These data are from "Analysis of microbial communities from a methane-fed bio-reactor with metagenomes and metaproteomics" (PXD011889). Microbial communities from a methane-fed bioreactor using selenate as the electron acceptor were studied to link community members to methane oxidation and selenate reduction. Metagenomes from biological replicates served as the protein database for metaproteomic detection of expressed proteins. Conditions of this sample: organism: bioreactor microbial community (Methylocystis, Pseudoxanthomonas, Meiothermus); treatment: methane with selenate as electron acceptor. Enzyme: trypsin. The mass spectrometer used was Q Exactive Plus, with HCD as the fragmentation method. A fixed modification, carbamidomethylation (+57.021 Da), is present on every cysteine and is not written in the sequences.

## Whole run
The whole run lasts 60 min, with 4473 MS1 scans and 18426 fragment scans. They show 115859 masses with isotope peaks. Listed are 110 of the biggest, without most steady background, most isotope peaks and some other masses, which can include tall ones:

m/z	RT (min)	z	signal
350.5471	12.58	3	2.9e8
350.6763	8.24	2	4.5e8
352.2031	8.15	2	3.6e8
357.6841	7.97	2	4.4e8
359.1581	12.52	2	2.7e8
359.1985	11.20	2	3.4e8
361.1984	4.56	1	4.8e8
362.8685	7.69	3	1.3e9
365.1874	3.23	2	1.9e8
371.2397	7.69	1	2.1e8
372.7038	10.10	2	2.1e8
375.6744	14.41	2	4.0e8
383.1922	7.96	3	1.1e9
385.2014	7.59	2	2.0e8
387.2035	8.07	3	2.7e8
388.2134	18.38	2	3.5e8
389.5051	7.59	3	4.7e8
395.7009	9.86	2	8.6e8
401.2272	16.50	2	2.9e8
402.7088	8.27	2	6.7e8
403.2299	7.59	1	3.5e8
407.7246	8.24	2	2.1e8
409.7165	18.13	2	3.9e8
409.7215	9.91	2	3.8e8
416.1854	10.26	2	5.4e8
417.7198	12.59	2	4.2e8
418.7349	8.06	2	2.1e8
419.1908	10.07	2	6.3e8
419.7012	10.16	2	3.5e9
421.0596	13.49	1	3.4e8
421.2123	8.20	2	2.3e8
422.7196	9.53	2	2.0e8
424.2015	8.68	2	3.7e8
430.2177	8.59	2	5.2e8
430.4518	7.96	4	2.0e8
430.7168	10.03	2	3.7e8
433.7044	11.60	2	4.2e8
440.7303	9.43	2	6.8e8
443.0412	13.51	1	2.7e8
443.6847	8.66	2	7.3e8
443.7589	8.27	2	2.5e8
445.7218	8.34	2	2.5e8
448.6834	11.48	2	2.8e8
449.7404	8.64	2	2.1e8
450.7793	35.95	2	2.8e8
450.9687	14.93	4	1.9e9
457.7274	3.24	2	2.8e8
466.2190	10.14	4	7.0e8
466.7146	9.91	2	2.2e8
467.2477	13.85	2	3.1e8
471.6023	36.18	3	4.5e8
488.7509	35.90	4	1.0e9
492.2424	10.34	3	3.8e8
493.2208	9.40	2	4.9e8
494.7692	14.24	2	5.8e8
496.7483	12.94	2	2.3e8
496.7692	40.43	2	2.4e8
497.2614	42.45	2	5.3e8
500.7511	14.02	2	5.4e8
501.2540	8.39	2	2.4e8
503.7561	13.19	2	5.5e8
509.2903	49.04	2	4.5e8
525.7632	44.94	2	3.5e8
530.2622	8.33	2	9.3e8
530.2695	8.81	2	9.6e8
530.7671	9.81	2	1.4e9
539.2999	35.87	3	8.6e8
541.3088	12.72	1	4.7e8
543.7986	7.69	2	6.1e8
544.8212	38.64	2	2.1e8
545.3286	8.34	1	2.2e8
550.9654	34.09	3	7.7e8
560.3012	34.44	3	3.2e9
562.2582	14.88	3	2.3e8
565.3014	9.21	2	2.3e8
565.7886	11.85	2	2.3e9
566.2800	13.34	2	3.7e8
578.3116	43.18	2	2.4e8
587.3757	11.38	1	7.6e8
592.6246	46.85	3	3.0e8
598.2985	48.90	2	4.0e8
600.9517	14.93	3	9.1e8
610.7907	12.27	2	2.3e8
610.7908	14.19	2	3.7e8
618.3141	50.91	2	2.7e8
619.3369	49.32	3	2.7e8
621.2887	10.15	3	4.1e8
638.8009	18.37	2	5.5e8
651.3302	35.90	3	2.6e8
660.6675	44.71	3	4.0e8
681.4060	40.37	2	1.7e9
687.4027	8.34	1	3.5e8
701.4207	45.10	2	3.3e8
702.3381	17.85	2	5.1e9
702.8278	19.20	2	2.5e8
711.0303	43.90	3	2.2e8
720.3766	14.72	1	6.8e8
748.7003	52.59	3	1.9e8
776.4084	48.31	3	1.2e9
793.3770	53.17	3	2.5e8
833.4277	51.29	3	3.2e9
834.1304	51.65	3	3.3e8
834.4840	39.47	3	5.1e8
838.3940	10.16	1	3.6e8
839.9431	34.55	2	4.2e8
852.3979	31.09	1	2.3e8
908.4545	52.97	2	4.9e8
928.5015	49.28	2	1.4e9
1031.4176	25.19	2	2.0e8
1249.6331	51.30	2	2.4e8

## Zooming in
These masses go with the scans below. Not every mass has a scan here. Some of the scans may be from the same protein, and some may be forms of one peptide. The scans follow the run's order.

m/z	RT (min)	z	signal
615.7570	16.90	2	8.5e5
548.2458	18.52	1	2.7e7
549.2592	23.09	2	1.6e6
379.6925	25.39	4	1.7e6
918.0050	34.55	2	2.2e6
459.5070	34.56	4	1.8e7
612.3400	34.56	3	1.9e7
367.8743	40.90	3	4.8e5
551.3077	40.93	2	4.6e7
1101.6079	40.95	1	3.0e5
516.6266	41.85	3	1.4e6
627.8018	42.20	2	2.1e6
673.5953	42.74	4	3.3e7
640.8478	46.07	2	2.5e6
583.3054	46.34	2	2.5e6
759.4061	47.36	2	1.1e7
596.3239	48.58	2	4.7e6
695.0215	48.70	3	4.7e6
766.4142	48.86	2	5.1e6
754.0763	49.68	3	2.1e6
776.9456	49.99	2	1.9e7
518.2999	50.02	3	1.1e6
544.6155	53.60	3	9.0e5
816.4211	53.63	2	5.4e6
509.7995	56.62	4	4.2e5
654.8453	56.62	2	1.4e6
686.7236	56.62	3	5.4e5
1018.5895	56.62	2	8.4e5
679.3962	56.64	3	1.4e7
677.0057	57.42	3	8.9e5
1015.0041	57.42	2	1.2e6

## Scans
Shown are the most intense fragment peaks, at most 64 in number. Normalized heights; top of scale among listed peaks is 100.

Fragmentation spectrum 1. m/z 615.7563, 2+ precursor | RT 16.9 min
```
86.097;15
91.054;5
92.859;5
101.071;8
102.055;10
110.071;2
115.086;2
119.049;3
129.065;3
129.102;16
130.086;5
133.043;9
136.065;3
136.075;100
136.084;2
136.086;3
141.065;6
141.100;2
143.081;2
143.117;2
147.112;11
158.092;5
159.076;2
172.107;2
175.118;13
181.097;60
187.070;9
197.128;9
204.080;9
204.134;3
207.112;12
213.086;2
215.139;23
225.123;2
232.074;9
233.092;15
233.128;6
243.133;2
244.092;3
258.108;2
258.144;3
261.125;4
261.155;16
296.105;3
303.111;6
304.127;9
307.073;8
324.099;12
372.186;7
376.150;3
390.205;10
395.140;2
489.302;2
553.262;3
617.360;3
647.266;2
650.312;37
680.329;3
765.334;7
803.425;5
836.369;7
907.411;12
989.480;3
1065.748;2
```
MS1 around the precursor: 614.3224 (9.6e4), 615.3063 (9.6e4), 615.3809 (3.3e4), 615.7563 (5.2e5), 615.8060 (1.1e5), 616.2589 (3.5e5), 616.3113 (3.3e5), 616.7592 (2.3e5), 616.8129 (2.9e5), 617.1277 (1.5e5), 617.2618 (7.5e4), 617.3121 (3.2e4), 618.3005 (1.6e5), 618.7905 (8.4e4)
What each peak is: 147.112 is y1 +K, 204.134 is y2 +G, 261.155 is y3 +G, 390.205 is y4 +E, 553.262 is y5 +Y, 650.312 is y6 +P, 765.334 is y7 +D, 836.369 is y8 +A, 907.411 is y9 +A, 324.099 is b2 +YC, 395.140 is b3 +A, 129.102 is y1-H2O, 130.086 is y1-NH3, 372.186 is y4-H2O, 296.105 is a2, 115.086 is internal-AA-CO, 143.081 is internal-AA, 159.076 is internal-AD-CO, 187.070 is internal-AD, 204.080 is internal-CA-CO, 213.086 is internal-DP, 232.074 is internal-CA, 233.128 is internal-PY-CO, 244.092 is internal-EGG, 258.108 is internal-AAD, 261.125 is internal-PY, 303.111 is internal-CAA, 376.150 is internal-DPY, 102.055 is imm E, 133.043 is imm C(cam), 136.075 is imm Y
Candidate: YCAADPYEGGK (almost certain)
From: Phosphoribosylformylglycinamidine synthase subunit PurL (purL, A0ABX6EHS2, Methylocystis rosea)

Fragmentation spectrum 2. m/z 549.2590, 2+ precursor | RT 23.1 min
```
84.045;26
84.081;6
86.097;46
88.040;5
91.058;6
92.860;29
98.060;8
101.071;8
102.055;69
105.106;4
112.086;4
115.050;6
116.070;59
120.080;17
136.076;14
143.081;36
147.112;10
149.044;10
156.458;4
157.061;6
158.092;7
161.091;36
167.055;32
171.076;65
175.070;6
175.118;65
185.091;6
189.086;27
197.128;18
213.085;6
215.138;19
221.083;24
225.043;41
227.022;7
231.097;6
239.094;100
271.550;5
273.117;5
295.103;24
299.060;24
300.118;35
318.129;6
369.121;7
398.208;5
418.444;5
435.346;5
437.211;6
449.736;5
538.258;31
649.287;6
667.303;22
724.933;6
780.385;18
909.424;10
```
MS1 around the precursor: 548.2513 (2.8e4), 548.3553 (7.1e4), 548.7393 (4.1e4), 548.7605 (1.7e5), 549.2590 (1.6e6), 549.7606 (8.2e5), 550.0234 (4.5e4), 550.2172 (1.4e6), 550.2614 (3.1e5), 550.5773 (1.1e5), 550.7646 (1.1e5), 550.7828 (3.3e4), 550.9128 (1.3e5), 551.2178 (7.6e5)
What each peak is: 175.118 is y1 +R, 437.211 is y3 +FD, 538.258 is y4 +T, 667.303 is y5 +E, 780.385 is y6 +I, 909.424 is y7 +E, 189.086 is b2 +ST, 318.129 is b3 +E, 158.092 is y1-NH3, 273.117 is y2-NH3, 649.287 is y5-H2O, 171.076 is b2-H2O, 300.118 is b3-H2O, 161.091 is a2, 84.045 is imm E-H2O, 86.097 is imm L/I, 88.040 is imm D, 102.055 is imm E, 112.086 is imm R-NH3, 120.080 is imm F
Candidate: STEIETFDR (almost certain)
From: Mechanosensitive ion channel protein MscS (LMG27198_15200, A0A9W6LRH6, Methylocystis echinoides)

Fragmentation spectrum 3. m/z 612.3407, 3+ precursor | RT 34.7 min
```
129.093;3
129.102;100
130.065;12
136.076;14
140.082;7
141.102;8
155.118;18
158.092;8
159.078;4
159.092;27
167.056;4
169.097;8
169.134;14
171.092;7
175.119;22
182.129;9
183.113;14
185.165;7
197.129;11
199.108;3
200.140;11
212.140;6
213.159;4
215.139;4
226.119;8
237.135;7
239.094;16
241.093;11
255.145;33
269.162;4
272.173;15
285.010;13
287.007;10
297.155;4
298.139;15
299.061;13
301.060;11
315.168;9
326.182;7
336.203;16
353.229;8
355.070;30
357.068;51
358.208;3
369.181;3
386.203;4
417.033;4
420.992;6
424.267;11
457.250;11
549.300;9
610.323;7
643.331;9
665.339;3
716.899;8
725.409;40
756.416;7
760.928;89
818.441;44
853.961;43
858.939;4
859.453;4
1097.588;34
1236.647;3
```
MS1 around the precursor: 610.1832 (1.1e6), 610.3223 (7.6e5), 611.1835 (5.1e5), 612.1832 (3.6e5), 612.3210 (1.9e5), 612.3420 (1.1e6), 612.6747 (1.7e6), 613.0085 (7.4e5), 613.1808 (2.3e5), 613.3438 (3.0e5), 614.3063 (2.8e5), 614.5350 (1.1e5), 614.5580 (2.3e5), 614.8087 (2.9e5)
What each peak is: 175.119 is y1 +R, 272.173 is y2 +P, 457.250 is y4 +NA, 643.331 is y5 +W, 756.416 is y6 +L, 1097.588 is y9 +PPF, 549.300 is y9²⁺, 725.409 is y12²⁺ +PVR, 760.928 is y13²⁺ +A, 818.441 is y14²⁺ +D, 853.961 is y15²⁺ +A, 200.140 is b2 +KA, 315.168 is b3 +D, 386.203 is b4 +A, 158.092 is y1-NH3, 255.145 is y2-NH3, 326.182 is y3-NH3, 716.899 is y12-NH3²⁺, 182.129 is b2-H2O, 183.113 is b2-NH3, 297.155 is b3-H2O, 298.139 is b3-NH3, 369.181 is b4-NH3, 358.208 is a4, 141.102 is internal-AP-CO, 169.097 is internal-AP, 169.134 is internal-PV-CO, 197.129 is internal-PV, 353.229 is internal-PVR, 424.267 is internal-APVR, 159.092 is imm W
Candidate: KADAPVRPPFLWNAPR (almost certain)
From: Cytochrome c domain-containing protein (F7D13_10705, A0ABX6EJY8, Methylocystis rosea)

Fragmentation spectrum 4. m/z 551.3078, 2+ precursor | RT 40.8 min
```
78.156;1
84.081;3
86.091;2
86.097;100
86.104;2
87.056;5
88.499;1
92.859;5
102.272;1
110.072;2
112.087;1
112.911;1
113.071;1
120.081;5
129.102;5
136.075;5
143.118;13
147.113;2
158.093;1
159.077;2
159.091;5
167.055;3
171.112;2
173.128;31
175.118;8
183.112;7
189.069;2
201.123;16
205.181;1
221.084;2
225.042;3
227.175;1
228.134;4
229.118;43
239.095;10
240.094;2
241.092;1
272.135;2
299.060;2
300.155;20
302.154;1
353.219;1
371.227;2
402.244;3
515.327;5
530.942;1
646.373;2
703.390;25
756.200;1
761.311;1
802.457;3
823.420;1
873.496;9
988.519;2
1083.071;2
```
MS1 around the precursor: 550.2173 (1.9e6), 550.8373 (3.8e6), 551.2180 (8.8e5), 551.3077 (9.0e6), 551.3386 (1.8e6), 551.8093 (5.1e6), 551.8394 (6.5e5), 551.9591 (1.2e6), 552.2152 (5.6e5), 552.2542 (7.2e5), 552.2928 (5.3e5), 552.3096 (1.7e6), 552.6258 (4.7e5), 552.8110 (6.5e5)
What each peak is: 175.118 is y1 +R, 402.244 is y3 +LN, 515.327 is y4 +I, 646.373 is y5 +M, 703.390 is y6 +G, 802.457 is y7 +V, 873.496 is y8 +A, 988.519 is y9 +D, 229.118 is b2 +ID, 300.155 is b3 +A, 158.093 is y1-NH3, 272.135 is y2-NH3, 201.123 is a2, 143.118 is internal-AV-CO, 171.112 is internal-AV, 189.069 is internal-GM, 227.175 is internal-IL, 228.134 is internal-LN, 302.154 is internal-GMI, 86.097 is imm L/I, 87.056 is imm N, 112.087 is imm R-NH3
Candidate: IDAVGMILNR (almost certain)
From: Cytochrome c domain-containing protein (F7D13_10705, A0ABX6EJY8, Methylocystis rosea)

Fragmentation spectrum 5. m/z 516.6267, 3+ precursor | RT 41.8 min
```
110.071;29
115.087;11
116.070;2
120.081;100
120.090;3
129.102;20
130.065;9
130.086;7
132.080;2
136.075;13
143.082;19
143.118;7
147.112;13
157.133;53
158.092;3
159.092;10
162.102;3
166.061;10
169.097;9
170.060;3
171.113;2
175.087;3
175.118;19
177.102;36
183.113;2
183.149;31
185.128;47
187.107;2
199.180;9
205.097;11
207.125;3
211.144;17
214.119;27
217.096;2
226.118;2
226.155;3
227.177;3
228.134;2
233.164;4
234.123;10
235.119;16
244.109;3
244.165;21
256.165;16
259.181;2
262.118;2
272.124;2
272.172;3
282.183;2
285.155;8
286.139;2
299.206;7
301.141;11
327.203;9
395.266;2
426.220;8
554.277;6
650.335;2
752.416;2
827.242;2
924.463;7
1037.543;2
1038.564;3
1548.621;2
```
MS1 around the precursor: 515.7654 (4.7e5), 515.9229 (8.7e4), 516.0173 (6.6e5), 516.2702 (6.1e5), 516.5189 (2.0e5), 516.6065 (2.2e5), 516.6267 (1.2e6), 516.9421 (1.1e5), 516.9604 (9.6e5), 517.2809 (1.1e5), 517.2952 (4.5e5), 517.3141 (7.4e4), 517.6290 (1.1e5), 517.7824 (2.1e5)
What each peak is: 175.118 is y1 +R, 426.220 is y4 +GGH, 554.277 is y5 +Q, 752.416 is y7 +VV, 924.463 is y9 +GD, 1037.543 is y10 +I, 185.128 is b2 +LA, 256.165 is b3 +A, 327.203 is b4 +A, 158.092 is y1-NH3, 157.133 is a2, 299.206 is a4, 214.119 is internal-AAA, 272.124 is internal-GDV, 285.155 is internal-VQG, 286.139 is internal-IGD, 110.071 is imm H
Candidate: LAAAAIIGDVVQGGHR (almost certain)
From: MFS transporter (sun, A0A9W6GVW5, Methylocystis echinoides)

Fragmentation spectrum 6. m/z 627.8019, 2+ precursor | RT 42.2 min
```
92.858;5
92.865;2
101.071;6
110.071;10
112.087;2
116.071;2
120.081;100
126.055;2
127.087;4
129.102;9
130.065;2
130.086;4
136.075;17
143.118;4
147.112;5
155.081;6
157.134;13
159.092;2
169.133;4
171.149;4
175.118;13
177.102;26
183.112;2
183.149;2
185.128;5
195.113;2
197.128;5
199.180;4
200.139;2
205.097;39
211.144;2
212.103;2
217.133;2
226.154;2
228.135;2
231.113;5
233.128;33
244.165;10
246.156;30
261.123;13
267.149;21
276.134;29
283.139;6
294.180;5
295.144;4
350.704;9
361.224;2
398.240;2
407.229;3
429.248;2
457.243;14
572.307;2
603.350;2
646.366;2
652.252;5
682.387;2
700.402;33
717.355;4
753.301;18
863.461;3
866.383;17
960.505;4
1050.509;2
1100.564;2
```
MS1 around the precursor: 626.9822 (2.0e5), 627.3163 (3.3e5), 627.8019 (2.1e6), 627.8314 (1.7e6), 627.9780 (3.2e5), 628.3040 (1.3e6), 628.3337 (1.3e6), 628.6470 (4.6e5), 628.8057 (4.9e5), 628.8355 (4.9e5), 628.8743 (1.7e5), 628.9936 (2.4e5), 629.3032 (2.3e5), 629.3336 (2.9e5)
What each peak is: 175.118 is y1 +R, 246.156 is y2 +A, 652.252 is y5 +CMD, 753.301 is y6 +T, 866.383 is y7 +L, 1050.509 is y9 +AI, 205.097 is b2 +GF, 276.134 is b3 +A, 603.350 is b6 +ILT, 177.102 is a2, 157.134 is internal-AI-CO, 185.128 is internal-AI, 112.087 is imm R-NH3, 120.081 is imm F
Candidate: GFAILTCMDAR (almost certain)
From: Carbonic anhydrase (LMG27198_00610, A0A9W6GQH5, Methylocystis echinoides)

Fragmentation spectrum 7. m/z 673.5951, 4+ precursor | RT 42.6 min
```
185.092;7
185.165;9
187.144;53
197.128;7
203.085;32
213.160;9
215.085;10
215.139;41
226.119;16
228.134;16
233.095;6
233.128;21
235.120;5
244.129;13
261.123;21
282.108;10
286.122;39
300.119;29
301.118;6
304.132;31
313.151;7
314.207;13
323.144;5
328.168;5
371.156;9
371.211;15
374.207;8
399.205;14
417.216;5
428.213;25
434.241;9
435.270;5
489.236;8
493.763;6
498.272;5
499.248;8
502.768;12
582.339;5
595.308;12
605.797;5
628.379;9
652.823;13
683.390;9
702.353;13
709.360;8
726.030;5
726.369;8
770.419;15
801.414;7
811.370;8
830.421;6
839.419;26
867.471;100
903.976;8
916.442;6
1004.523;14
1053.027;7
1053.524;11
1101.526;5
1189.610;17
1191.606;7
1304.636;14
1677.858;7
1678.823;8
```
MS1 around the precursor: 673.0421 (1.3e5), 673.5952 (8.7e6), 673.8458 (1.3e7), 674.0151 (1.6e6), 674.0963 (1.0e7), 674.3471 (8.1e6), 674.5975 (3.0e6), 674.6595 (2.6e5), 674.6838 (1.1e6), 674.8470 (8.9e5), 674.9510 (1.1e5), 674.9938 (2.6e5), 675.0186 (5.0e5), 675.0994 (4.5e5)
What each peak is: 374.207 is y3 +AQR, 770.419 is y6 +PWL, 867.471 is y7 +P, 434.241 is y7²⁺, 839.419 is b22³⁺
Candidate: RREEFLELAAGGEHDLPPWLAQR picked at isotope +1 (less likely); alternatively LTVFDPTLAAQMEVAERIMREDR (less likely)
Another sequence also explains some of the peaks.
From: MFS transporter (sun, A0A9W6GVW5, Methylocystis echinoides), if the peptide is right

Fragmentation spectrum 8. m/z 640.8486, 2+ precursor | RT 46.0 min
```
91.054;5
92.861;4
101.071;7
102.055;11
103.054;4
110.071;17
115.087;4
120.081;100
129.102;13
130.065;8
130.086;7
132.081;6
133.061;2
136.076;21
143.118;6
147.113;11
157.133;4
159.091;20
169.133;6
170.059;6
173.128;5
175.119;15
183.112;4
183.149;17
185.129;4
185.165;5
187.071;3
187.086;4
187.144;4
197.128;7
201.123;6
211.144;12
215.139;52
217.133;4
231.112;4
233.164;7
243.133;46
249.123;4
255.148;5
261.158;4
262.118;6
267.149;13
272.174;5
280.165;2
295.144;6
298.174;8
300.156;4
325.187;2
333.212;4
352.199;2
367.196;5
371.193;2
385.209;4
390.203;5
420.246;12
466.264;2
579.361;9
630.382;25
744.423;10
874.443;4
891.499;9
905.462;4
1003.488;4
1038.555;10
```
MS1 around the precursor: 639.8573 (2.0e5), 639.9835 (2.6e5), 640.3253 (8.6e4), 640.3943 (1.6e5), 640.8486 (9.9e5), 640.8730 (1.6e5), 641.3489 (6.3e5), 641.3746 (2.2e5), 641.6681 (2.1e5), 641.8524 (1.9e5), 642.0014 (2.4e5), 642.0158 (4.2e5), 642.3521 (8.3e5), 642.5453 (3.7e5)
What each peak is: 147.113 is y1 +K, 333.212 is y3 +SV, 420.246 is y4 +S, 630.382 is y6 +PI, 744.423 is y7 +N, 891.499 is y8 +F, 1038.555 is y9 +F, 243.133 is b2 +LE, 390.203 is b3 +F, 129.102 is y1-H2O, 130.086 is y1-NH3, 215.139 is a2, 173.128 is internal-IS-CO, 183.112 is internal-IS-H2O, 183.149 is internal-PI-CO, 201.123 is internal-IS, 211.144 is internal-PI, 262.118 is internal-FN, 267.149 is internal-FF-CO, 280.165 is internal-PIS-H2O, 295.144 is internal-FF, 298.174 is internal-PIS, 325.187 is internal-NPI, 385.209 is internal-PISS, 102.055 is imm E, 120.081 is imm F
Candidate: LEFFNPISSVK (almost certain)
From: cysteine synthase (cysK_2, A0A9W6GXR1, Methylocystis echinoides)

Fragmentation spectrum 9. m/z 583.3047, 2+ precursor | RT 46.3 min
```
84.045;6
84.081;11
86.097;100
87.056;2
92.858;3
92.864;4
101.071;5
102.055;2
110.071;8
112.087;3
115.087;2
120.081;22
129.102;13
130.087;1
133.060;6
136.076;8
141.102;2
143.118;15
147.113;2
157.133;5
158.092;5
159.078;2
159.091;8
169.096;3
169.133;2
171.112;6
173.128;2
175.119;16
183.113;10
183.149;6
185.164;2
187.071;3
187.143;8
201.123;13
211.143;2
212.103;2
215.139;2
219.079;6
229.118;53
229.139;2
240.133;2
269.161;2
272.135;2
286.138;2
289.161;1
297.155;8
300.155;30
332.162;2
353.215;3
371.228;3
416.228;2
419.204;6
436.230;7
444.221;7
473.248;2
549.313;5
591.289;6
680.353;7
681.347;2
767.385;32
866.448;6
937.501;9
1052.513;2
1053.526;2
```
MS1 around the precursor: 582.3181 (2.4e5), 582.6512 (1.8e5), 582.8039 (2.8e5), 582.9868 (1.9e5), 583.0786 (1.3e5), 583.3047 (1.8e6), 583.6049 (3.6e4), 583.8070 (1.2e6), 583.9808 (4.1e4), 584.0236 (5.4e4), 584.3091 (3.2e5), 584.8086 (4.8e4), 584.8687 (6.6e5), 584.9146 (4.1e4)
What each peak is: 175.119 is y1 +R, 289.161 is y2 +N, 436.230 is y3 +F, 549.313 is y4 +I, 680.353 is y5 +M, 767.385 is y6 +S, 866.448 is y7 +V, 1052.513 is y9 +DA, 229.118 is b2 +LD, 300.155 is b3 +A, 158.092 is y1-NH3, 272.135 is y2-NH3, 419.204 is y3-NH3, 201.123 is a2, 143.118 is internal-AV-CO, 171.112 is internal-AV, 187.071 is internal-DA, 219.079 is internal-SM, 286.138 is internal-DAV, 332.162 is internal-SMI, 86.097 is imm L/I, 87.056 is imm N, 112.087 is imm R-NH3, 120.081 is imm F
Candidate: LDAVSMIFNR (almost certain)
From: Cytochrome c domain-containing protein (F7D13_03955, A0ABX6EEU9, Methylocystis rosea)

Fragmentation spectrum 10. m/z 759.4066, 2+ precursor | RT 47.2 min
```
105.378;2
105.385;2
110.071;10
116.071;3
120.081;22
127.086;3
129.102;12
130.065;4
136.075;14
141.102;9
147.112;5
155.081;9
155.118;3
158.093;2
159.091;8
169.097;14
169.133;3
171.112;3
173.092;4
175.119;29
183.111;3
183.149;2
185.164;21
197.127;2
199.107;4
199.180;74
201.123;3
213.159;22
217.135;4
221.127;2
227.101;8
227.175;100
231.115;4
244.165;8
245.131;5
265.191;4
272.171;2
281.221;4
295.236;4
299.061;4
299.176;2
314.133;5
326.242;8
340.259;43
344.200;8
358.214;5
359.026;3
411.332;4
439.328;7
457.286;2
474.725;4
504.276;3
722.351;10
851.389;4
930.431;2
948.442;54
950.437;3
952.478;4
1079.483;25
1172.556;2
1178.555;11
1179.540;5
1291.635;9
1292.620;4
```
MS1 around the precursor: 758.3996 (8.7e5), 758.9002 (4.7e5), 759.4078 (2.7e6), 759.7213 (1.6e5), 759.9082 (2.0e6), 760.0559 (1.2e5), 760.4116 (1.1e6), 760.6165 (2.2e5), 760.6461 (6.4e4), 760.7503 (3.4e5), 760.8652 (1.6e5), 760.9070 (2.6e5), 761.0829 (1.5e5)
What each peak is: 175.119 is y1 +R, 504.276 is y4 +SLE, 722.351 is y6 +SM, 851.389 is y7 +E, 948.442 is y8 +P, 474.725 is y8²⁺, 1079.483 is y9 +M, 1178.555 is y10 +V, 1291.635 is y11 +L, 227.175 is b2 +LI, 340.259 is b3 +L, 439.328 is b4 +V, 158.093 is y1-NH3, 930.431 is y8-H2O, 199.180 is a2, 411.332 is a4, 183.111 is internal-SL-H2O, 185.164 is internal-LV-CO, 199.107 is internal-PE-CO, 201.123 is internal-SL, 213.159 is internal-LV, 227.101 is internal-PE, 231.115 is internal-VM, 314.133 is internal-PES, 326.242 is internal-ILV, 344.200 is internal-LVM, 457.286 is internal-ILVM
Candidate: LILVMPESMSLER (about even); alternatively LILVMPESMSIER (about even)
Mass alone cannot separate the I and L versions.
From: cysteine synthase (cysK_2, A0A9W6GXR1, Methylocystis echinoides)

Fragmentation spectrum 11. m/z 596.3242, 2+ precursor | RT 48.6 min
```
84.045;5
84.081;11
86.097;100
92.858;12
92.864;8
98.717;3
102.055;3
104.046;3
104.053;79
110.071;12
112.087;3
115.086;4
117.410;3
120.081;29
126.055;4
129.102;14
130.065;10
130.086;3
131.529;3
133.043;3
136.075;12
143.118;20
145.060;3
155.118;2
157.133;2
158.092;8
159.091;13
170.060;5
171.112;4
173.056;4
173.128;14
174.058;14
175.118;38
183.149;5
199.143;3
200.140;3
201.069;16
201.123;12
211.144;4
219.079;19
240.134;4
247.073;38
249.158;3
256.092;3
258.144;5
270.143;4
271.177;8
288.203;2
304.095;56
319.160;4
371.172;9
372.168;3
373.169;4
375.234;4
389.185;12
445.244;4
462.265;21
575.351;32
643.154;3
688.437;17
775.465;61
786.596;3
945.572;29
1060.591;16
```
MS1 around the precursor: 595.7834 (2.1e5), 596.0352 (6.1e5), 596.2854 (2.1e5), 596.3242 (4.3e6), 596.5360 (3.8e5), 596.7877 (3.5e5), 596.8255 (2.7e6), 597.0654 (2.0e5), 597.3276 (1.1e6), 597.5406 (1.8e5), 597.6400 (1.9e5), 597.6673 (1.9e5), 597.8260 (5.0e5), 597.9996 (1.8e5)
What each peak is: 175.118 is y1 +R, 288.203 is y2 +L, 375.234 is y3 +S, 462.265 is y4 +S, 575.351 is y5 +I, 688.437 is y6 +L, 775.465 is y7 +S, 945.572 is y9 +GL, 1060.591 is y10 +D, 247.073 is b2 +MD, 304.095 is b3 +G, 158.092 is y1-NH3, 271.177 is y2-NH3, 445.244 is y4-NH3, 219.079 is a2, 143.118 is internal-GL-CO, 145.060 is internal-DG-CO, 171.112 is internal-GL, 173.056 is internal-DG, 173.128 is internal-LS-CO, 201.123 is internal-LS, 240.134 is internal-GLS-H2O, 258.144 is internal-GLS, 373.169 is internal-DGLS, 86.097 is imm L/I, 104.053 is imm M, 112.087 is imm R-NH3
Candidate: MDGLSLISSLR (almost certain)
From: DNA-binding response regulator (LMG27198_29630, A0A9W6GVS0, Methylocystis echinoides)

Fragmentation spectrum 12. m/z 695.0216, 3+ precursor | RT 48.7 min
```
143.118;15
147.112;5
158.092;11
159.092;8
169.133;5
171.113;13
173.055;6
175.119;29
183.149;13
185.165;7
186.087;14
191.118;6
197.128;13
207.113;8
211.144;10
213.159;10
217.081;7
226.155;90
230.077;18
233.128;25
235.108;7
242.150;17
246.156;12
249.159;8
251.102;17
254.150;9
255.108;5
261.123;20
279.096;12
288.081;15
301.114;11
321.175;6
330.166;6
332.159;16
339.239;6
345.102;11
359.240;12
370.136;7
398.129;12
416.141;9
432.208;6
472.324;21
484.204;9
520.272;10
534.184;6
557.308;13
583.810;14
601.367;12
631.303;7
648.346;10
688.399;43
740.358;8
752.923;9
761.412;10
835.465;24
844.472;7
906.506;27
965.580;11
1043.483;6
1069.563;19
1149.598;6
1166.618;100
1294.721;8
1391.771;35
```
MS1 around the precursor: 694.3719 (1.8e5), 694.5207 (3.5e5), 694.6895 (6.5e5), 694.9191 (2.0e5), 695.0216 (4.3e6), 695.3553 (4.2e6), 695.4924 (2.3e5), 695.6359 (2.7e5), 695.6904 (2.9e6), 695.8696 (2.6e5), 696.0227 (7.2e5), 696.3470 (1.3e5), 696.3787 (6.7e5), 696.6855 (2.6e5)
What each peak is: 175.119 is y1 +R, 246.156 is y2 +A, 359.240 is y3 +L, 472.324 is y4 +L, 601.367 is y5 +E, 688.399 is y6 +S, 835.465 is y7 +F, 906.506 is y8 +A, 1069.563 is y9 +Y, 1166.618 is y10 +P, 583.810 is y10²⁺, 1294.721 is y11 +K, 1391.771 is y12 +P, 752.923 is y13²⁺ +L, 186.087 is b3 +AGG, 301.114 is b4 +D, 416.141 is b5 +D, 1149.598 is y10-NH3, 398.129 is b5-H2O, 158.092 is a3, 173.055 is internal-GD, 183.149 is internal-LP-CO, 207.113 is internal-YA-CO, 211.144 is internal-LP, 217.081 is internal-SE, 226.155 is internal-PK, 230.077 is internal-GGD, 233.128 is internal-PY-CO, 235.108 is internal-YA, 251.102 is internal-DY-CO, 261.123 is internal-PY, 279.096 is internal-DY, 288.081 is internal-GDD, 330.166 is internal-SEL, 332.159 is internal-PYA, 339.239 is internal-LPK, 345.102 is internal-GGDD, 557.308 is internal-PKPYA
Candidate: AGGDDYLPKPYAFSELLAR (almost certain)
From: DNA-binding response regulator (LMG27198_29630, A0A9W6GVS0, Methylocystis echinoides)

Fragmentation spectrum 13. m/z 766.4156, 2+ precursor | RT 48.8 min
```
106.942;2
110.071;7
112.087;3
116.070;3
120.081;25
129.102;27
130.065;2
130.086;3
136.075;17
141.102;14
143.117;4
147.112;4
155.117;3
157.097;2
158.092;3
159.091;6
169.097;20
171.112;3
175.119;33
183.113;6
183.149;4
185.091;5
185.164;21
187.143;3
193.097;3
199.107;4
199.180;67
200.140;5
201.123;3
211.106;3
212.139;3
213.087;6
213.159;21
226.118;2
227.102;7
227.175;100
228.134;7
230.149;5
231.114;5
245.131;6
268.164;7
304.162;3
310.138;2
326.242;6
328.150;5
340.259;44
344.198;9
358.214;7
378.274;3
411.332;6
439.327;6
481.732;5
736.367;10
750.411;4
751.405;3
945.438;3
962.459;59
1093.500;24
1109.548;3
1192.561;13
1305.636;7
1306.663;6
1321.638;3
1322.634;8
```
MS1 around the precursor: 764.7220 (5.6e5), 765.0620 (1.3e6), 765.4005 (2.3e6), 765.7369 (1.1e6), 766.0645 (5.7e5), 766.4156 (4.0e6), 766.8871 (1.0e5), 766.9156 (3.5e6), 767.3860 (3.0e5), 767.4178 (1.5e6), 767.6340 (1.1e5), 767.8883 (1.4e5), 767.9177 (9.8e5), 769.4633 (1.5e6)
What each peak is: 175.119 is y1 +R, 736.367 is y6, 962.459 is y8 +PE, 481.732 is y8²⁺, 1093.500 is y9 +M, 1192.561 is y10 +V, 227.175 is b2 +LI, 340.259 is b3 +L, 439.327 is b4 +V, 158.092 is y1-NH3, 945.438 is y8-NH3, 199.180 is a2, 411.332 is a4, 183.113 is internal-SL-H2O, 185.164 is internal-LV-CO, 199.107 is internal-PE-CO, 201.123 is internal-SL, 213.159 is internal-LV, 227.102 is internal-PE, 231.114 is internal-VM, 326.242 is internal-ILV, 344.198 is internal-LVM, 112.087 is imm R-NH3
Candidate: LILVMPESMSLE[Methyl]R (less likely); alternatively LILVMPE[Methyl]SMSLER (less likely); alternatively LILVMPE[Methyl]SMSIER (less likely)
From: cysteine synthase (cysK_2, A0A9W6GXR1, Methylocystis echinoides), if the peptide is right

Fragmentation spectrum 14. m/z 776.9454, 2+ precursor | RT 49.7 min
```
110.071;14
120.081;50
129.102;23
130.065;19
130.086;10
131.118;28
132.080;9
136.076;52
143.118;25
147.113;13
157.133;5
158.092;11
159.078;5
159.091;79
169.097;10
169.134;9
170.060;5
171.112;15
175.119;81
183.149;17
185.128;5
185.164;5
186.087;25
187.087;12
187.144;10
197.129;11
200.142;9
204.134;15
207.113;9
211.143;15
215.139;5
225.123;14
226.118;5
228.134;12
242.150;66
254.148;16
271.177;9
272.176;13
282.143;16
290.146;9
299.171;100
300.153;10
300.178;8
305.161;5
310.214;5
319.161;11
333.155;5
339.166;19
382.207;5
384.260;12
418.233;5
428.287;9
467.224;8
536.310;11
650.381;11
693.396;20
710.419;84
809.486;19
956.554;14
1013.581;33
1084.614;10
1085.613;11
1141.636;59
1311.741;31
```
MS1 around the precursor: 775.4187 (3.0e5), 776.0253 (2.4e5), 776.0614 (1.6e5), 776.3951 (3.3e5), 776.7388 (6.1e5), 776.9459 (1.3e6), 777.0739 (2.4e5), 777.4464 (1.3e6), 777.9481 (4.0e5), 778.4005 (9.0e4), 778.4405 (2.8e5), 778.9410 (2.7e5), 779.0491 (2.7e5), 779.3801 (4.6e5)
What each peak is: 175.119 is y1 +R, 290.146 is y2 +D, 710.419 is y6, 809.486 is y7 +V, 956.554 is y8 +F, 1013.581 is y9 +G, 1084.614 is y10 +A, 1141.636 is y11 +G, 1311.741 is y13 +GI, 242.150 is b2 +IQ, 299.171 is b3 +G, 158.092 is y1-NH3, 693.396 is y6-NH3, 225.123 is b2-NH3, 282.143 is b3-NH3, 271.177 is a3, 143.118 is internal-GI-CO, 169.134 is internal-VP-CO, 171.112 is internal-GI, 183.149 is internal-PI-CO, 186.087 is internal-QG, 197.129 is internal-VP, 211.143 is internal-PI, 228.134 is internal-GIG, 333.155 is internal-GAGF, 536.310 is internal-PPILD, 120.081 is imm F, 1085.613 is y10 M+1
Candidate: IQGIGAGFVPPILDR (almost certain)
From: a variant or close relative of cysteine synthase (cysK_2, A0A9W6GXR1, Methylocystis echinoides)

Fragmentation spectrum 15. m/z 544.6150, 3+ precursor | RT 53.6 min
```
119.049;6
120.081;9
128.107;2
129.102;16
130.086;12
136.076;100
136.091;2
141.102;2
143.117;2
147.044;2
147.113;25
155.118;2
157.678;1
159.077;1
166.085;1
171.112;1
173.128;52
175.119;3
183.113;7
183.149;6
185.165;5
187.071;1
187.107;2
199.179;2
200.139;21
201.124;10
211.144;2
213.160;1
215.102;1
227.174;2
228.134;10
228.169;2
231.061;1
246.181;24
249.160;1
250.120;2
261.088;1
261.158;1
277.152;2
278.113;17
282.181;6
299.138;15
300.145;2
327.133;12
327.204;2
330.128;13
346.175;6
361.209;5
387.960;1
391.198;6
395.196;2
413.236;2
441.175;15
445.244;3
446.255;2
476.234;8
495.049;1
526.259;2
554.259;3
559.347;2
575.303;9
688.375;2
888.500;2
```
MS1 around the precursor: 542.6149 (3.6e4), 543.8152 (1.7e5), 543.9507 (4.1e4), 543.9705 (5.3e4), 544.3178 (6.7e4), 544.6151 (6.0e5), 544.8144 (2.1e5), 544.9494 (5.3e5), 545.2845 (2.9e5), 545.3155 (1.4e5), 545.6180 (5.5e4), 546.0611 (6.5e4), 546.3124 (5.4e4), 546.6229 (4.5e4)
What each peak is: 147.113 is y1 +K, 246.181 is y2 +V, 361.209 is y3 +D, 476.234 is y4 +D, 575.303 is y5 +V, 327.133 is b2 +YY, 441.175 is b3 +N, 554.259 is b4 +I, 129.102 is y1-H2O, 130.086 is y1-NH3, 228.169 is y2-H2O, 299.138 is a2, 185.165 is internal-LV-CO, 187.107 is internal-VD-CO, 199.179 is internal-II-CO, 200.139 is internal-NI-CO, 213.160 is internal-LV, 215.102 is internal-VD, 227.174 is internal-II, 228.134 is internal-NI, 231.061 is internal-DD, 249.160 is internal-IY-CO, 250.120 is internal-YN-CO, 277.152 is internal-IY, 278.113 is internal-YN, 327.204 is internal-NLV, 330.128 is internal-VDD, 391.198 is internal-YNI, 136.076 is imm Y
Candidate: YYNIIYNLVDDVK (almost certain)
From: Translation initiation factor IF-2 (infB, A0A9W6GRH0, Methylocystis echinoides)

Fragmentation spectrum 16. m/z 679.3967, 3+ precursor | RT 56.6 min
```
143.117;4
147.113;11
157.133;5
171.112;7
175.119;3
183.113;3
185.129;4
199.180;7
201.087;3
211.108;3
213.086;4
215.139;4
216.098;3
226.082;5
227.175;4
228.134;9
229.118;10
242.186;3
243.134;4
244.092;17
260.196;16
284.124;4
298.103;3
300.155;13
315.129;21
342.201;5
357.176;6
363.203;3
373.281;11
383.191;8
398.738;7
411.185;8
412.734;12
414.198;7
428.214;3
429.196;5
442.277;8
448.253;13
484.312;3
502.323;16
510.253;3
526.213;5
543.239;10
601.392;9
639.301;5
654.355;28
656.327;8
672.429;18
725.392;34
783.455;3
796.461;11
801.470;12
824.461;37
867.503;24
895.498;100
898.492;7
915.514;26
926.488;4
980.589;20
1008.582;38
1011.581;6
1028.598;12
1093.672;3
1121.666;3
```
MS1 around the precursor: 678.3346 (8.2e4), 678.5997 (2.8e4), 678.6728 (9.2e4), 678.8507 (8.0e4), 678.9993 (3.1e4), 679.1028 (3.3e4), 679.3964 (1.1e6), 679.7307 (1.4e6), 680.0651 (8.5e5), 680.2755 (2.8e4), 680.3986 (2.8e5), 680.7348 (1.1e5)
What each peak is: 147.113 is y1 +K, 260.196 is y2 +L, 373.281 is y3 +I, 502.323 is y4 +E, 601.392 is y5 +V, 672.429 is y6 +A, 801.470 is y7 +E, 915.514 is y8 +N, 1028.598 is y9 +L, 442.277 is b4, 654.355 is b6 +PD, 725.392 is b7 +A, 363.203 is b7²⁺, 824.461 is b8 +V, 412.734 is b8²⁺, 895.498 is b9 +A, 448.253 is b9²⁺, 1008.582 is b10 +I, 1121.666 is b11 +L, 242.186 is y2-H2O, 484.312 is y4-H2O, 783.455 is y7-H2O, 898.492 is y8-NH3, 796.461 is a8, 867.503 is a9, 980.589 is a10, 1093.672 is a11, 143.117 is internal-AV-CO, 157.133 is internal-AI-CO, 171.112 is internal-AV, 185.129 is internal-AI, 199.180 is internal-IL-CO, 201.087 is internal-EA, 211.108 is internal-VE-H2O, 213.086 is internal-PD, 215.139 is internal-TL, 216.098 is internal-NE-CO, 226.082 is internal-NE-H2O, 227.175 is internal-IL, 228.134 is internal-LN, 229.118 is internal-VE, 243.134 is internal-EI, 244.092 is internal-NE, 284.124 is internal-PDA, 300.155 is internal-EAV, 315.129 is internal-NEA, 342.201 is internal-VEI, 357.176 is internal-LNE, 383.191 is internal-PDAV, 414.198 is internal-NEAV, 428.214 is internal-LNEA, 429.196 is internal-EAVE
Candidate: ATLRPDAVAILNEAVEILK (almost certain)
From: OmpA family protein (EA655_04990, A0A4Q8M665, Pseudoxanthomonas winnipegensis)

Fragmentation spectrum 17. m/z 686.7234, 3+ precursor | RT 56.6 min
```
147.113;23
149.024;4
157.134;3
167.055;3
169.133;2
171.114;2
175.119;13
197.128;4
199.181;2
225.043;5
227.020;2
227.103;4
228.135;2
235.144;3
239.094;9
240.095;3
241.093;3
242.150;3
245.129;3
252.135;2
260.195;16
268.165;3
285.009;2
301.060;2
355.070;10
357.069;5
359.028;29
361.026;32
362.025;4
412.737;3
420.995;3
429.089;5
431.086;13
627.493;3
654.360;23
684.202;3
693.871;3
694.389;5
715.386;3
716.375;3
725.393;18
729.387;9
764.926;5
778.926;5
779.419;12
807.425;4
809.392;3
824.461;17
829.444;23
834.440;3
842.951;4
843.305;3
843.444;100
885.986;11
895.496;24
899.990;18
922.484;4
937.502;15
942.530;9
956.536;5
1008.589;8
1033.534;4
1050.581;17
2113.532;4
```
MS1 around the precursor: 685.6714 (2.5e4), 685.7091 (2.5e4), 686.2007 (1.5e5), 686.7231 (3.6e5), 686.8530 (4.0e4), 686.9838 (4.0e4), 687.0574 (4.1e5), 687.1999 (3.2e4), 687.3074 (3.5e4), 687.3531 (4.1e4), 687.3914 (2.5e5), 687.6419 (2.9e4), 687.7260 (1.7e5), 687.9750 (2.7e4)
Against scan 16, the neutral mass is about 21.98 Da heavier. Recurring here: that scan's b6, b7, b8, b8²⁺, b9, b10, y1 and y2. Shifted by that mass: that scan's y8 to 937.502, y9 to 1050.581.
What each peak is: 147.113 is y1 +K, 260.195 is y2 +L, 937.502 is y8, 1050.581 is y9 +L, 654.360 is b6, 725.393 is b7 +A, 824.461 is b8 +V, 412.737 is b8²⁺, 895.496 is b9 +A, 1008.589 is b10 +I, 693.871 is b13²⁺ +LNE[Cation:Na], 729.387 is b14²⁺ +A, 778.926 is b15²⁺ +V, 843.444 is b16²⁺ +E, 899.990 is b17²⁺ +I, 956.536 is b18²⁺ +L, 694.389 is y13-NH3²⁺, 268.165 is b3-H2O, 807.425 is b8-NH3, 834.440 is b16-H2O²⁺, 171.114 is internal-AV, 228.135 is internal-LN, 242.150 is internal-AVA
Candidate: ATLRPDAVAILNEAVEILK plus a sodium ion in place of a proton (+21.982 Da), site not determined (highly likely)
From: OmpA family protein (EA655_04990, A0A4Q8M665, Pseudoxanthomonas winnipegensis)

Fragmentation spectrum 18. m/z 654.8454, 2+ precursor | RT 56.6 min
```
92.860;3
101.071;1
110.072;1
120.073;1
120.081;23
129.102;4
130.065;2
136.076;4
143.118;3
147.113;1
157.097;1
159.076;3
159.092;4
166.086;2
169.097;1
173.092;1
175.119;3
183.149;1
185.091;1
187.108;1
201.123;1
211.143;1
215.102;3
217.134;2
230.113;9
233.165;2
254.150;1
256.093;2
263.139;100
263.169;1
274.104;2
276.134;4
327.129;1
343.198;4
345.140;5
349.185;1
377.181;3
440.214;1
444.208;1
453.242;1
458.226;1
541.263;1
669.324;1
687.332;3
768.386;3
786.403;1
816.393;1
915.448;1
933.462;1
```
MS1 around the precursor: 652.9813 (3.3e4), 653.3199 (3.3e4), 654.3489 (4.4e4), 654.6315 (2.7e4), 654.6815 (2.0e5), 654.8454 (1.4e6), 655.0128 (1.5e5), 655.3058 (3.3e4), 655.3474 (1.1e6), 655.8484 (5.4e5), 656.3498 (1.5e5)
What each peak is: 166.086 is y1 +F, 263.139 is y2 +P, 215.102 is b2 +VD, 444.208 is b5 +TGA, 786.403 is b9, 933.462 is b10 +F, 768.386 is b9-H2O, 915.448 is b10-H2O, 187.108 is a2, 159.076 is internal-TG, 183.149 is internal-IP-CO, 211.143 is internal-IP, 230.113 is internal-TGA, 256.093 is internal-DTG-H2O, 274.104 is internal-DTG, 276.134 is internal-GAF, 343.198 is internal-TGAL, 345.140 is internal-DTGA, 377.181 is internal-TGAF, 120.081 is imm F
Candidate: VDTGALTGAFIPF (almost certain)
From: Cytochrome c domain-containing protein (F7D13_10705, A0ABX6EJY8, Methylocystis rosea)

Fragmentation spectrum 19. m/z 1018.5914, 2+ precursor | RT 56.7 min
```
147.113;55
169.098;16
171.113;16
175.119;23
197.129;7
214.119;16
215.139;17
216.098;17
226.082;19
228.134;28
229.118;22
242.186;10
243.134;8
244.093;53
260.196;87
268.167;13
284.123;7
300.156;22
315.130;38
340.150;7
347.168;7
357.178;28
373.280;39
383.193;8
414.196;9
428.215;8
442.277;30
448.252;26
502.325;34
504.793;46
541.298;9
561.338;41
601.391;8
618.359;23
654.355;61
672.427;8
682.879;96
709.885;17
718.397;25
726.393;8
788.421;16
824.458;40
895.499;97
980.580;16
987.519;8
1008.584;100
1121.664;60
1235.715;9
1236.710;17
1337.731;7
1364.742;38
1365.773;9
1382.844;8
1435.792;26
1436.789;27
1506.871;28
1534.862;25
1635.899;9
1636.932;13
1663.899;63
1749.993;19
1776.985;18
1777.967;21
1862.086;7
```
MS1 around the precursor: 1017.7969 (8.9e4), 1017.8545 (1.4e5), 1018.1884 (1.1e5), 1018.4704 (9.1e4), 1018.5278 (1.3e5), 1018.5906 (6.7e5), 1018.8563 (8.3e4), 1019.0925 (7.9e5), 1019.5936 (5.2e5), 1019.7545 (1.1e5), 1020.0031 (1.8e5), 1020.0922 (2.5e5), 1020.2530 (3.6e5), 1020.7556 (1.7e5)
The same neutral mass as scan 16, in a different charge state and at about the same time. The peaks in common include that scan's b10, b11, y1, y2, y3, y4, y5 and y6.
What each peak is: 147.113 is y1 +K, 260.196 is y2 +L, 373.280 is y3 +I, 502.325 is y4 +E, 601.391 is y5 +V, 672.427 is y6 +A, 442.277 is b4, 654.355 is b6 +PD, 824.458 is b8 +AV, 895.499 is b9 +A, 448.252 is b9²⁺, 1008.584 is b10 +I, 504.793 is b10²⁺, 1121.664 is b11 +L, 561.338 is b11²⁺, 1235.715 is b12 +N, 618.359 is b12²⁺, 1364.742 is b13 +E, 682.879 is b13²⁺, 1435.792 is b14 +A, 718.397 is b14²⁺, 1534.862 is b15 +V, 1663.899 is b16 +E, 1776.985 is b17 +I, 242.186 is y2-H2O, 268.167 is b3-H2O, 709.885 is b14-NH3²⁺, 1506.871 is a15, 1635.899 is a16, 171.113 is internal-AV, 197.129 is internal-TL-H2O, 215.139 is internal-TL, 216.098 is internal-NE-CO, 226.082 is internal-NE-H2O, 228.134 is internal-LN, 229.118 is internal-VE, 243.134 is internal-EI, 244.093 is internal-NE, 284.123 is internal-PDA, 300.156 is internal-EAV, 315.130 is internal-NEA, 357.178 is internal-LNE, 383.193 is internal-PDAV, 414.196 is internal-NEAV, 428.215 is internal-LNEA, 1436.789 is b14 M+1
Candidate: ATLRPDAVAILNEAVEILK (almost certain)
From: OmpA family protein (EA655_04990, A0A4Q8M665, Pseudoxanthomonas winnipegensis)

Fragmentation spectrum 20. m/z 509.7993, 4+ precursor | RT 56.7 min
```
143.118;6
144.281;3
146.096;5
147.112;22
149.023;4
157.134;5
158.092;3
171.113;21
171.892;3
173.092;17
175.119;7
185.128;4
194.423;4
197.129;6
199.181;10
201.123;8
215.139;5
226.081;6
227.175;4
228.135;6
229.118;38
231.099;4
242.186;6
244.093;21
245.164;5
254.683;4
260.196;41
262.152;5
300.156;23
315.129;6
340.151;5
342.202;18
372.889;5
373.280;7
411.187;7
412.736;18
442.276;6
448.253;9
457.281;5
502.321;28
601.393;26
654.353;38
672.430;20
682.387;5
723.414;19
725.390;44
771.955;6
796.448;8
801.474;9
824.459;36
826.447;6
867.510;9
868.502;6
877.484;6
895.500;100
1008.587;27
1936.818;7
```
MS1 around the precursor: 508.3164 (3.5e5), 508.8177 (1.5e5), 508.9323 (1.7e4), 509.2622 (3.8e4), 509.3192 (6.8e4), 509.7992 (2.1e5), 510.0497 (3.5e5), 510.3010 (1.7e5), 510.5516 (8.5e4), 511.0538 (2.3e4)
The same neutral mass as scan 19, in a different charge state and at about the same time. Recurring here: scan 19's b9²⁺, b10, y1, y2, y3, y4, y5 and y6.
What each peak is: 147.112 is y1 +K, 260.196 is y2 +L, 373.280 is y3 +I, 502.321 is y4 +E, 601.393 is y5 +V, 672.430 is y6 +A, 801.474 is y7 +E, 173.092 is b2 +AT, 442.276 is b4 +LR, 654.353 is b6 +PD, 725.390 is b7 +A, 824.459 is b8 +V, 412.736 is b8²⁺, 895.500 is b9 +A, 448.253 is b9²⁺, 1008.587 is b10 +I, 242.186 is y2-H2O, 877.484 is b9-H2O, 143.118 is internal-AV-CO, 157.134 is internal-AI-CO, 171.113 is internal-AV, 185.128 is internal-AI, 197.129 is internal-TL-H2O, 199.181 is internal-IL-CO, 201.123 is internal-VE-CO, 215.139 is internal-TL, 226.081 is internal-NE-H2O, 227.175 is internal-IL, 228.135 is internal-LN, 229.118 is internal-VE, 244.093 is internal-NE, 300.156 is internal-EAV, 315.129 is internal-NEA, 342.202 is internal-VEI
Candidate: ATLRPDAVAILNEAVEILK (almost certain)
From: OmpA family protein (EA655_04990, A0A4Q8M665, Pseudoxanthomonas winnipegensis)

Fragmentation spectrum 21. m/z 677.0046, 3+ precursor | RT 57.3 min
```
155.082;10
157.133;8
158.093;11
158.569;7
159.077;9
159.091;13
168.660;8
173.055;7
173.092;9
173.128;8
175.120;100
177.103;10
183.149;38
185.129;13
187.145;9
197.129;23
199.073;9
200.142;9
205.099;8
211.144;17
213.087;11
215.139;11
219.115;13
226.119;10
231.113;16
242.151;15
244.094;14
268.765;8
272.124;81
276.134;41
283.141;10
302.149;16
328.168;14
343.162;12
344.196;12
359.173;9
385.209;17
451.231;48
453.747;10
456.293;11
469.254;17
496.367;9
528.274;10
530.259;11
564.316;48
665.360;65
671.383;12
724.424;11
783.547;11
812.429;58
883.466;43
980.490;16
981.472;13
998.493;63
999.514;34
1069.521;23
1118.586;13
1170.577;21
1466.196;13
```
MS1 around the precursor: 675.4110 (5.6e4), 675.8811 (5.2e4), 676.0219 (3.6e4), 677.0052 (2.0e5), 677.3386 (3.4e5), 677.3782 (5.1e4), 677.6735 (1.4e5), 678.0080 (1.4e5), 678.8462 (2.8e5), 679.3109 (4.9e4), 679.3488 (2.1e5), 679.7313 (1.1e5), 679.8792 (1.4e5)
What each peak is: 175.120 is y1 +R, 451.231 is y3 +FE, 226.119 is y3²⁺, 564.316 is y4 +L, 665.360 is y5 +T, 812.429 is y6 +F, 883.466 is y7 +A, 998.493 is y8 +D, 1069.521 is y9 +A, 1170.577 is y10 +T, 173.055 is b2 +GD, 272.124 is b3 +V, 385.209 is b4 +I, 158.093 is y1-NH3, 980.490 is y8-H2O, 981.472 is y8-NH3, 155.082 is internal-AT-H2O, 157.133 is internal-IA-CO, 173.092 is internal-AT, 177.103 is internal-GF-CO, 185.129 is internal-IA, 187.145 is internal-TL-CO, 197.129 is internal-TL-H2O, 205.099 is internal-GF, 215.139 is internal-TL, 219.115 is internal-FA, 242.151 is internal-IAG, 276.134 is internal-AGF
Candidate: GDVIAGFAGATADAFTLFER (almost certain)
From: ATP-dependent protease subunit HslV (hslV, A0A9W6GSX0, Methylocystis echinoides)

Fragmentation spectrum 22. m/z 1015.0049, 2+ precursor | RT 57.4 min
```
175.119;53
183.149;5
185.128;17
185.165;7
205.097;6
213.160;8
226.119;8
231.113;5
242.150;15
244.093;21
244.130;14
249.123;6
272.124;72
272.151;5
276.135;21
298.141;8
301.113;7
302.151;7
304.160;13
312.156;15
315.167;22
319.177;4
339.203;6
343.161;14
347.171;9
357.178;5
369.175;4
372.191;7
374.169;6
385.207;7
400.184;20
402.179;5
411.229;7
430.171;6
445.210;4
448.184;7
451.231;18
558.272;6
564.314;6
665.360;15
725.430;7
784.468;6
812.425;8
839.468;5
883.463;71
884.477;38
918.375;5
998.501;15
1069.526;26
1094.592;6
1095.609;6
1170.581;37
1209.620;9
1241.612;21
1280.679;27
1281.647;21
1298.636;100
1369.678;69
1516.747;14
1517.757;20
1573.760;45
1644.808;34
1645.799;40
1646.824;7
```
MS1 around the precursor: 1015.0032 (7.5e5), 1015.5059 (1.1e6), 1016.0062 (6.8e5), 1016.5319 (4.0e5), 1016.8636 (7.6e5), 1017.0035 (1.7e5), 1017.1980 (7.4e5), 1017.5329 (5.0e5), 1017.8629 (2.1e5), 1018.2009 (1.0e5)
Same neutral mass as scan 21, in a different charge state and at about the same time. Recurring here: scan 21's y3, y4, y5, y6, y7, y8, y9 and y10.
What each peak is: 175.119 is y1 +R, 304.160 is y2 +E, 451.231 is y3 +F, 564.314 is y4 +L, 665.360 is y5 +T, 812.425 is y6 +F, 883.463 is y7 +A, 998.501 is y8 +D, 1069.526 is y9 +A, 1170.581 is y10 +T, 1241.612 is y11 +A, 1298.636 is y12 +G, 1369.678 is y13 +A, 1516.747 is y14 +F, 1573.760 is y15 +G, 1644.808 is y16 +A, 272.124 is b3 +GDV, 385.207 is b4 +I, 244.130 is a3, 185.128 is internal-IA, 185.165 is internal-VI-CO, 205.097 is internal-GF, 213.160 is internal-VI, 231.113 is internal-FT-H2O, 242.150 is internal-IAG, 249.123 is internal-FT, 276.135 is internal-AGF, 347.171 is internal-AGFA, 1517.757 is y14 M+1, 1645.799 is y16 M+1
Candidate: GDVIAGFAGATADAFTLFER (almost certain)
From: ATP-dependent protease subunit HslV (hslV, A0A9W6GSX0, Methylocystis echinoides)

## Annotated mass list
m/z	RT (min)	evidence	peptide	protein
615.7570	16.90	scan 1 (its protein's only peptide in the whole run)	YCAADPYEGGK	purL (rests on one peptide)
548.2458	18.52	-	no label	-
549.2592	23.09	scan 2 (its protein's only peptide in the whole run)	STEIETFDR	Mechanosensitive ion channel protein MscS (A0A9W6LRH6) (rests on one peptide)
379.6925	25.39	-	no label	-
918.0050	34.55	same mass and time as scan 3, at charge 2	KADAPVRPPFLWNAPR	Cytochrome c domain-containing protein (A0ABX6EJY8)
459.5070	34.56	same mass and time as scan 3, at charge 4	KADAPVRPPFLWNAPR	Cytochrome c domain-containing protein (A0ABX6EJY8)
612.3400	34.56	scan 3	KADAPVRPPFLWNAPR	Cytochrome c domain-containing protein (A0ABX6EJY8)
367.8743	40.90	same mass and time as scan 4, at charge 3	IDAVGMILNR	Cytochrome c domain-containing protein (A0ABX6EJY8)
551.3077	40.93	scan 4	IDAVGMILNR	Cytochrome c domain-containing protein (A0ABX6EJY8)
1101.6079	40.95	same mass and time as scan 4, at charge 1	IDAVGMILNR	Cytochrome c domain-containing protein (A0ABX6EJY8)
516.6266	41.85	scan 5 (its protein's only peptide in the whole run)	LAAAAIIGDVVQGGHR	sun (rests on one peptide)
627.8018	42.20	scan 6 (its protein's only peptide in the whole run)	GFAILTCMDAR	Carbonic anhydrase (A0A9W6GQH5) (rests on one peptide)
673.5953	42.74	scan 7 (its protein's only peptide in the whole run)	RREEFLELAAGGEHDLPPWLAQR picked at isotope +1 (only a guess)	sun, if the peptide is right (rests on one peptide)
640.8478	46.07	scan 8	LEFFNPISSVK	cysteine synthase (A0A9W6GXR1)
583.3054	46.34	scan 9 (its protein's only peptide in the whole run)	LDAVSMIFNR	Cytochrome c domain-containing protein (A0ABX6EEU9) (rests on one peptide)
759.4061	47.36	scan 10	LILVMPESMSLER (I or L uncertain)	cysteine synthase (A0A9W6GXR1)
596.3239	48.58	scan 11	MDGLSLISSLR	DNA-binding response regulator (A0A9W6GVS0)
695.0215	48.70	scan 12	AGGDDYLPKPYAFSELLAR	DNA-binding response regulator (A0A9W6GVS0)
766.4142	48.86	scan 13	LILVMPESMSLE[Methyl]R (only a guess)	cysteine synthase (A0A9W6GXR1), if the peptide is right
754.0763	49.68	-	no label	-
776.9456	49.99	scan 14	IQGIGAGFVPPILDR	a variant or close relative of cysteine synthase (A0A9W6GXR1)
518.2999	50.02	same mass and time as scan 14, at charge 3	IQGIGAGFVPPILDR	a variant or close relative of cysteine synthase (A0A9W6GXR1)
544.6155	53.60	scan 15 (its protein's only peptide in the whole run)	YYNIIYNLVDDVK	infB (rests on one peptide)
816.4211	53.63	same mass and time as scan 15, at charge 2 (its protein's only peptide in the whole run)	YYNIIYNLVDDVK	infB (rests on one peptide)
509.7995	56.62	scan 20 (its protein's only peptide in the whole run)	ATLRPDAVAILNEAVEILK	OmpA family protein (A0A4Q8M665) (rests on one peptide)
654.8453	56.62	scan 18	VDTGALTGAFIPF	Cytochrome c domain-containing protein (A0ABX6EJY8)
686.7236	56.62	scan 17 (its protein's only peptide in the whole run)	ATLRPDAVAILNEAVEILK, carrying a sodium ion in place of a proton (+21.982 Da) at an undetermined site	OmpA family protein (A0A4Q8M665) (rests on one peptide)
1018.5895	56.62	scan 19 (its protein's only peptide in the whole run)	ATLRPDAVAILNEAVEILK	OmpA family protein (A0A4Q8M665) (rests on one peptide)
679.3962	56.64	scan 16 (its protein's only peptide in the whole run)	ATLRPDAVAILNEAVEILK	OmpA family protein (A0A4Q8M665) (rests on one peptide)
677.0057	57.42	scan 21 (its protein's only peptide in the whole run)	GDVIAGFAGATADAFTLFER	hslV (rests on one peptide)
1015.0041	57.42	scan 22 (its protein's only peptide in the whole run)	GDVIAGFAGATADAFTLFER	hslV (rests on one peptide)

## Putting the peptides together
- Scans 3, 4 and 18: 3 peptides of Cytochrome c domain-containing protein (F7D13_10705, A0ABX6EJY8, Methylocystis rosea). These scans cover residues 209-218, 238-253 and 393-405 of its 585 residues.
- Scans 8, 10 and 14: 3 peptides of cysteine synthase (cysK_2, A0A9W6GXR1, Methylocystis echinoides) or of its close relatives. Scan 13 may belong here too.
- Scans 11 and 12: 2 peptides of DNA-binding response regulator (LMG27198_29630, A0A9W6GVS0, Methylocystis echinoides). These scans cover residues 61-71 and 97-115 of its 231 residues.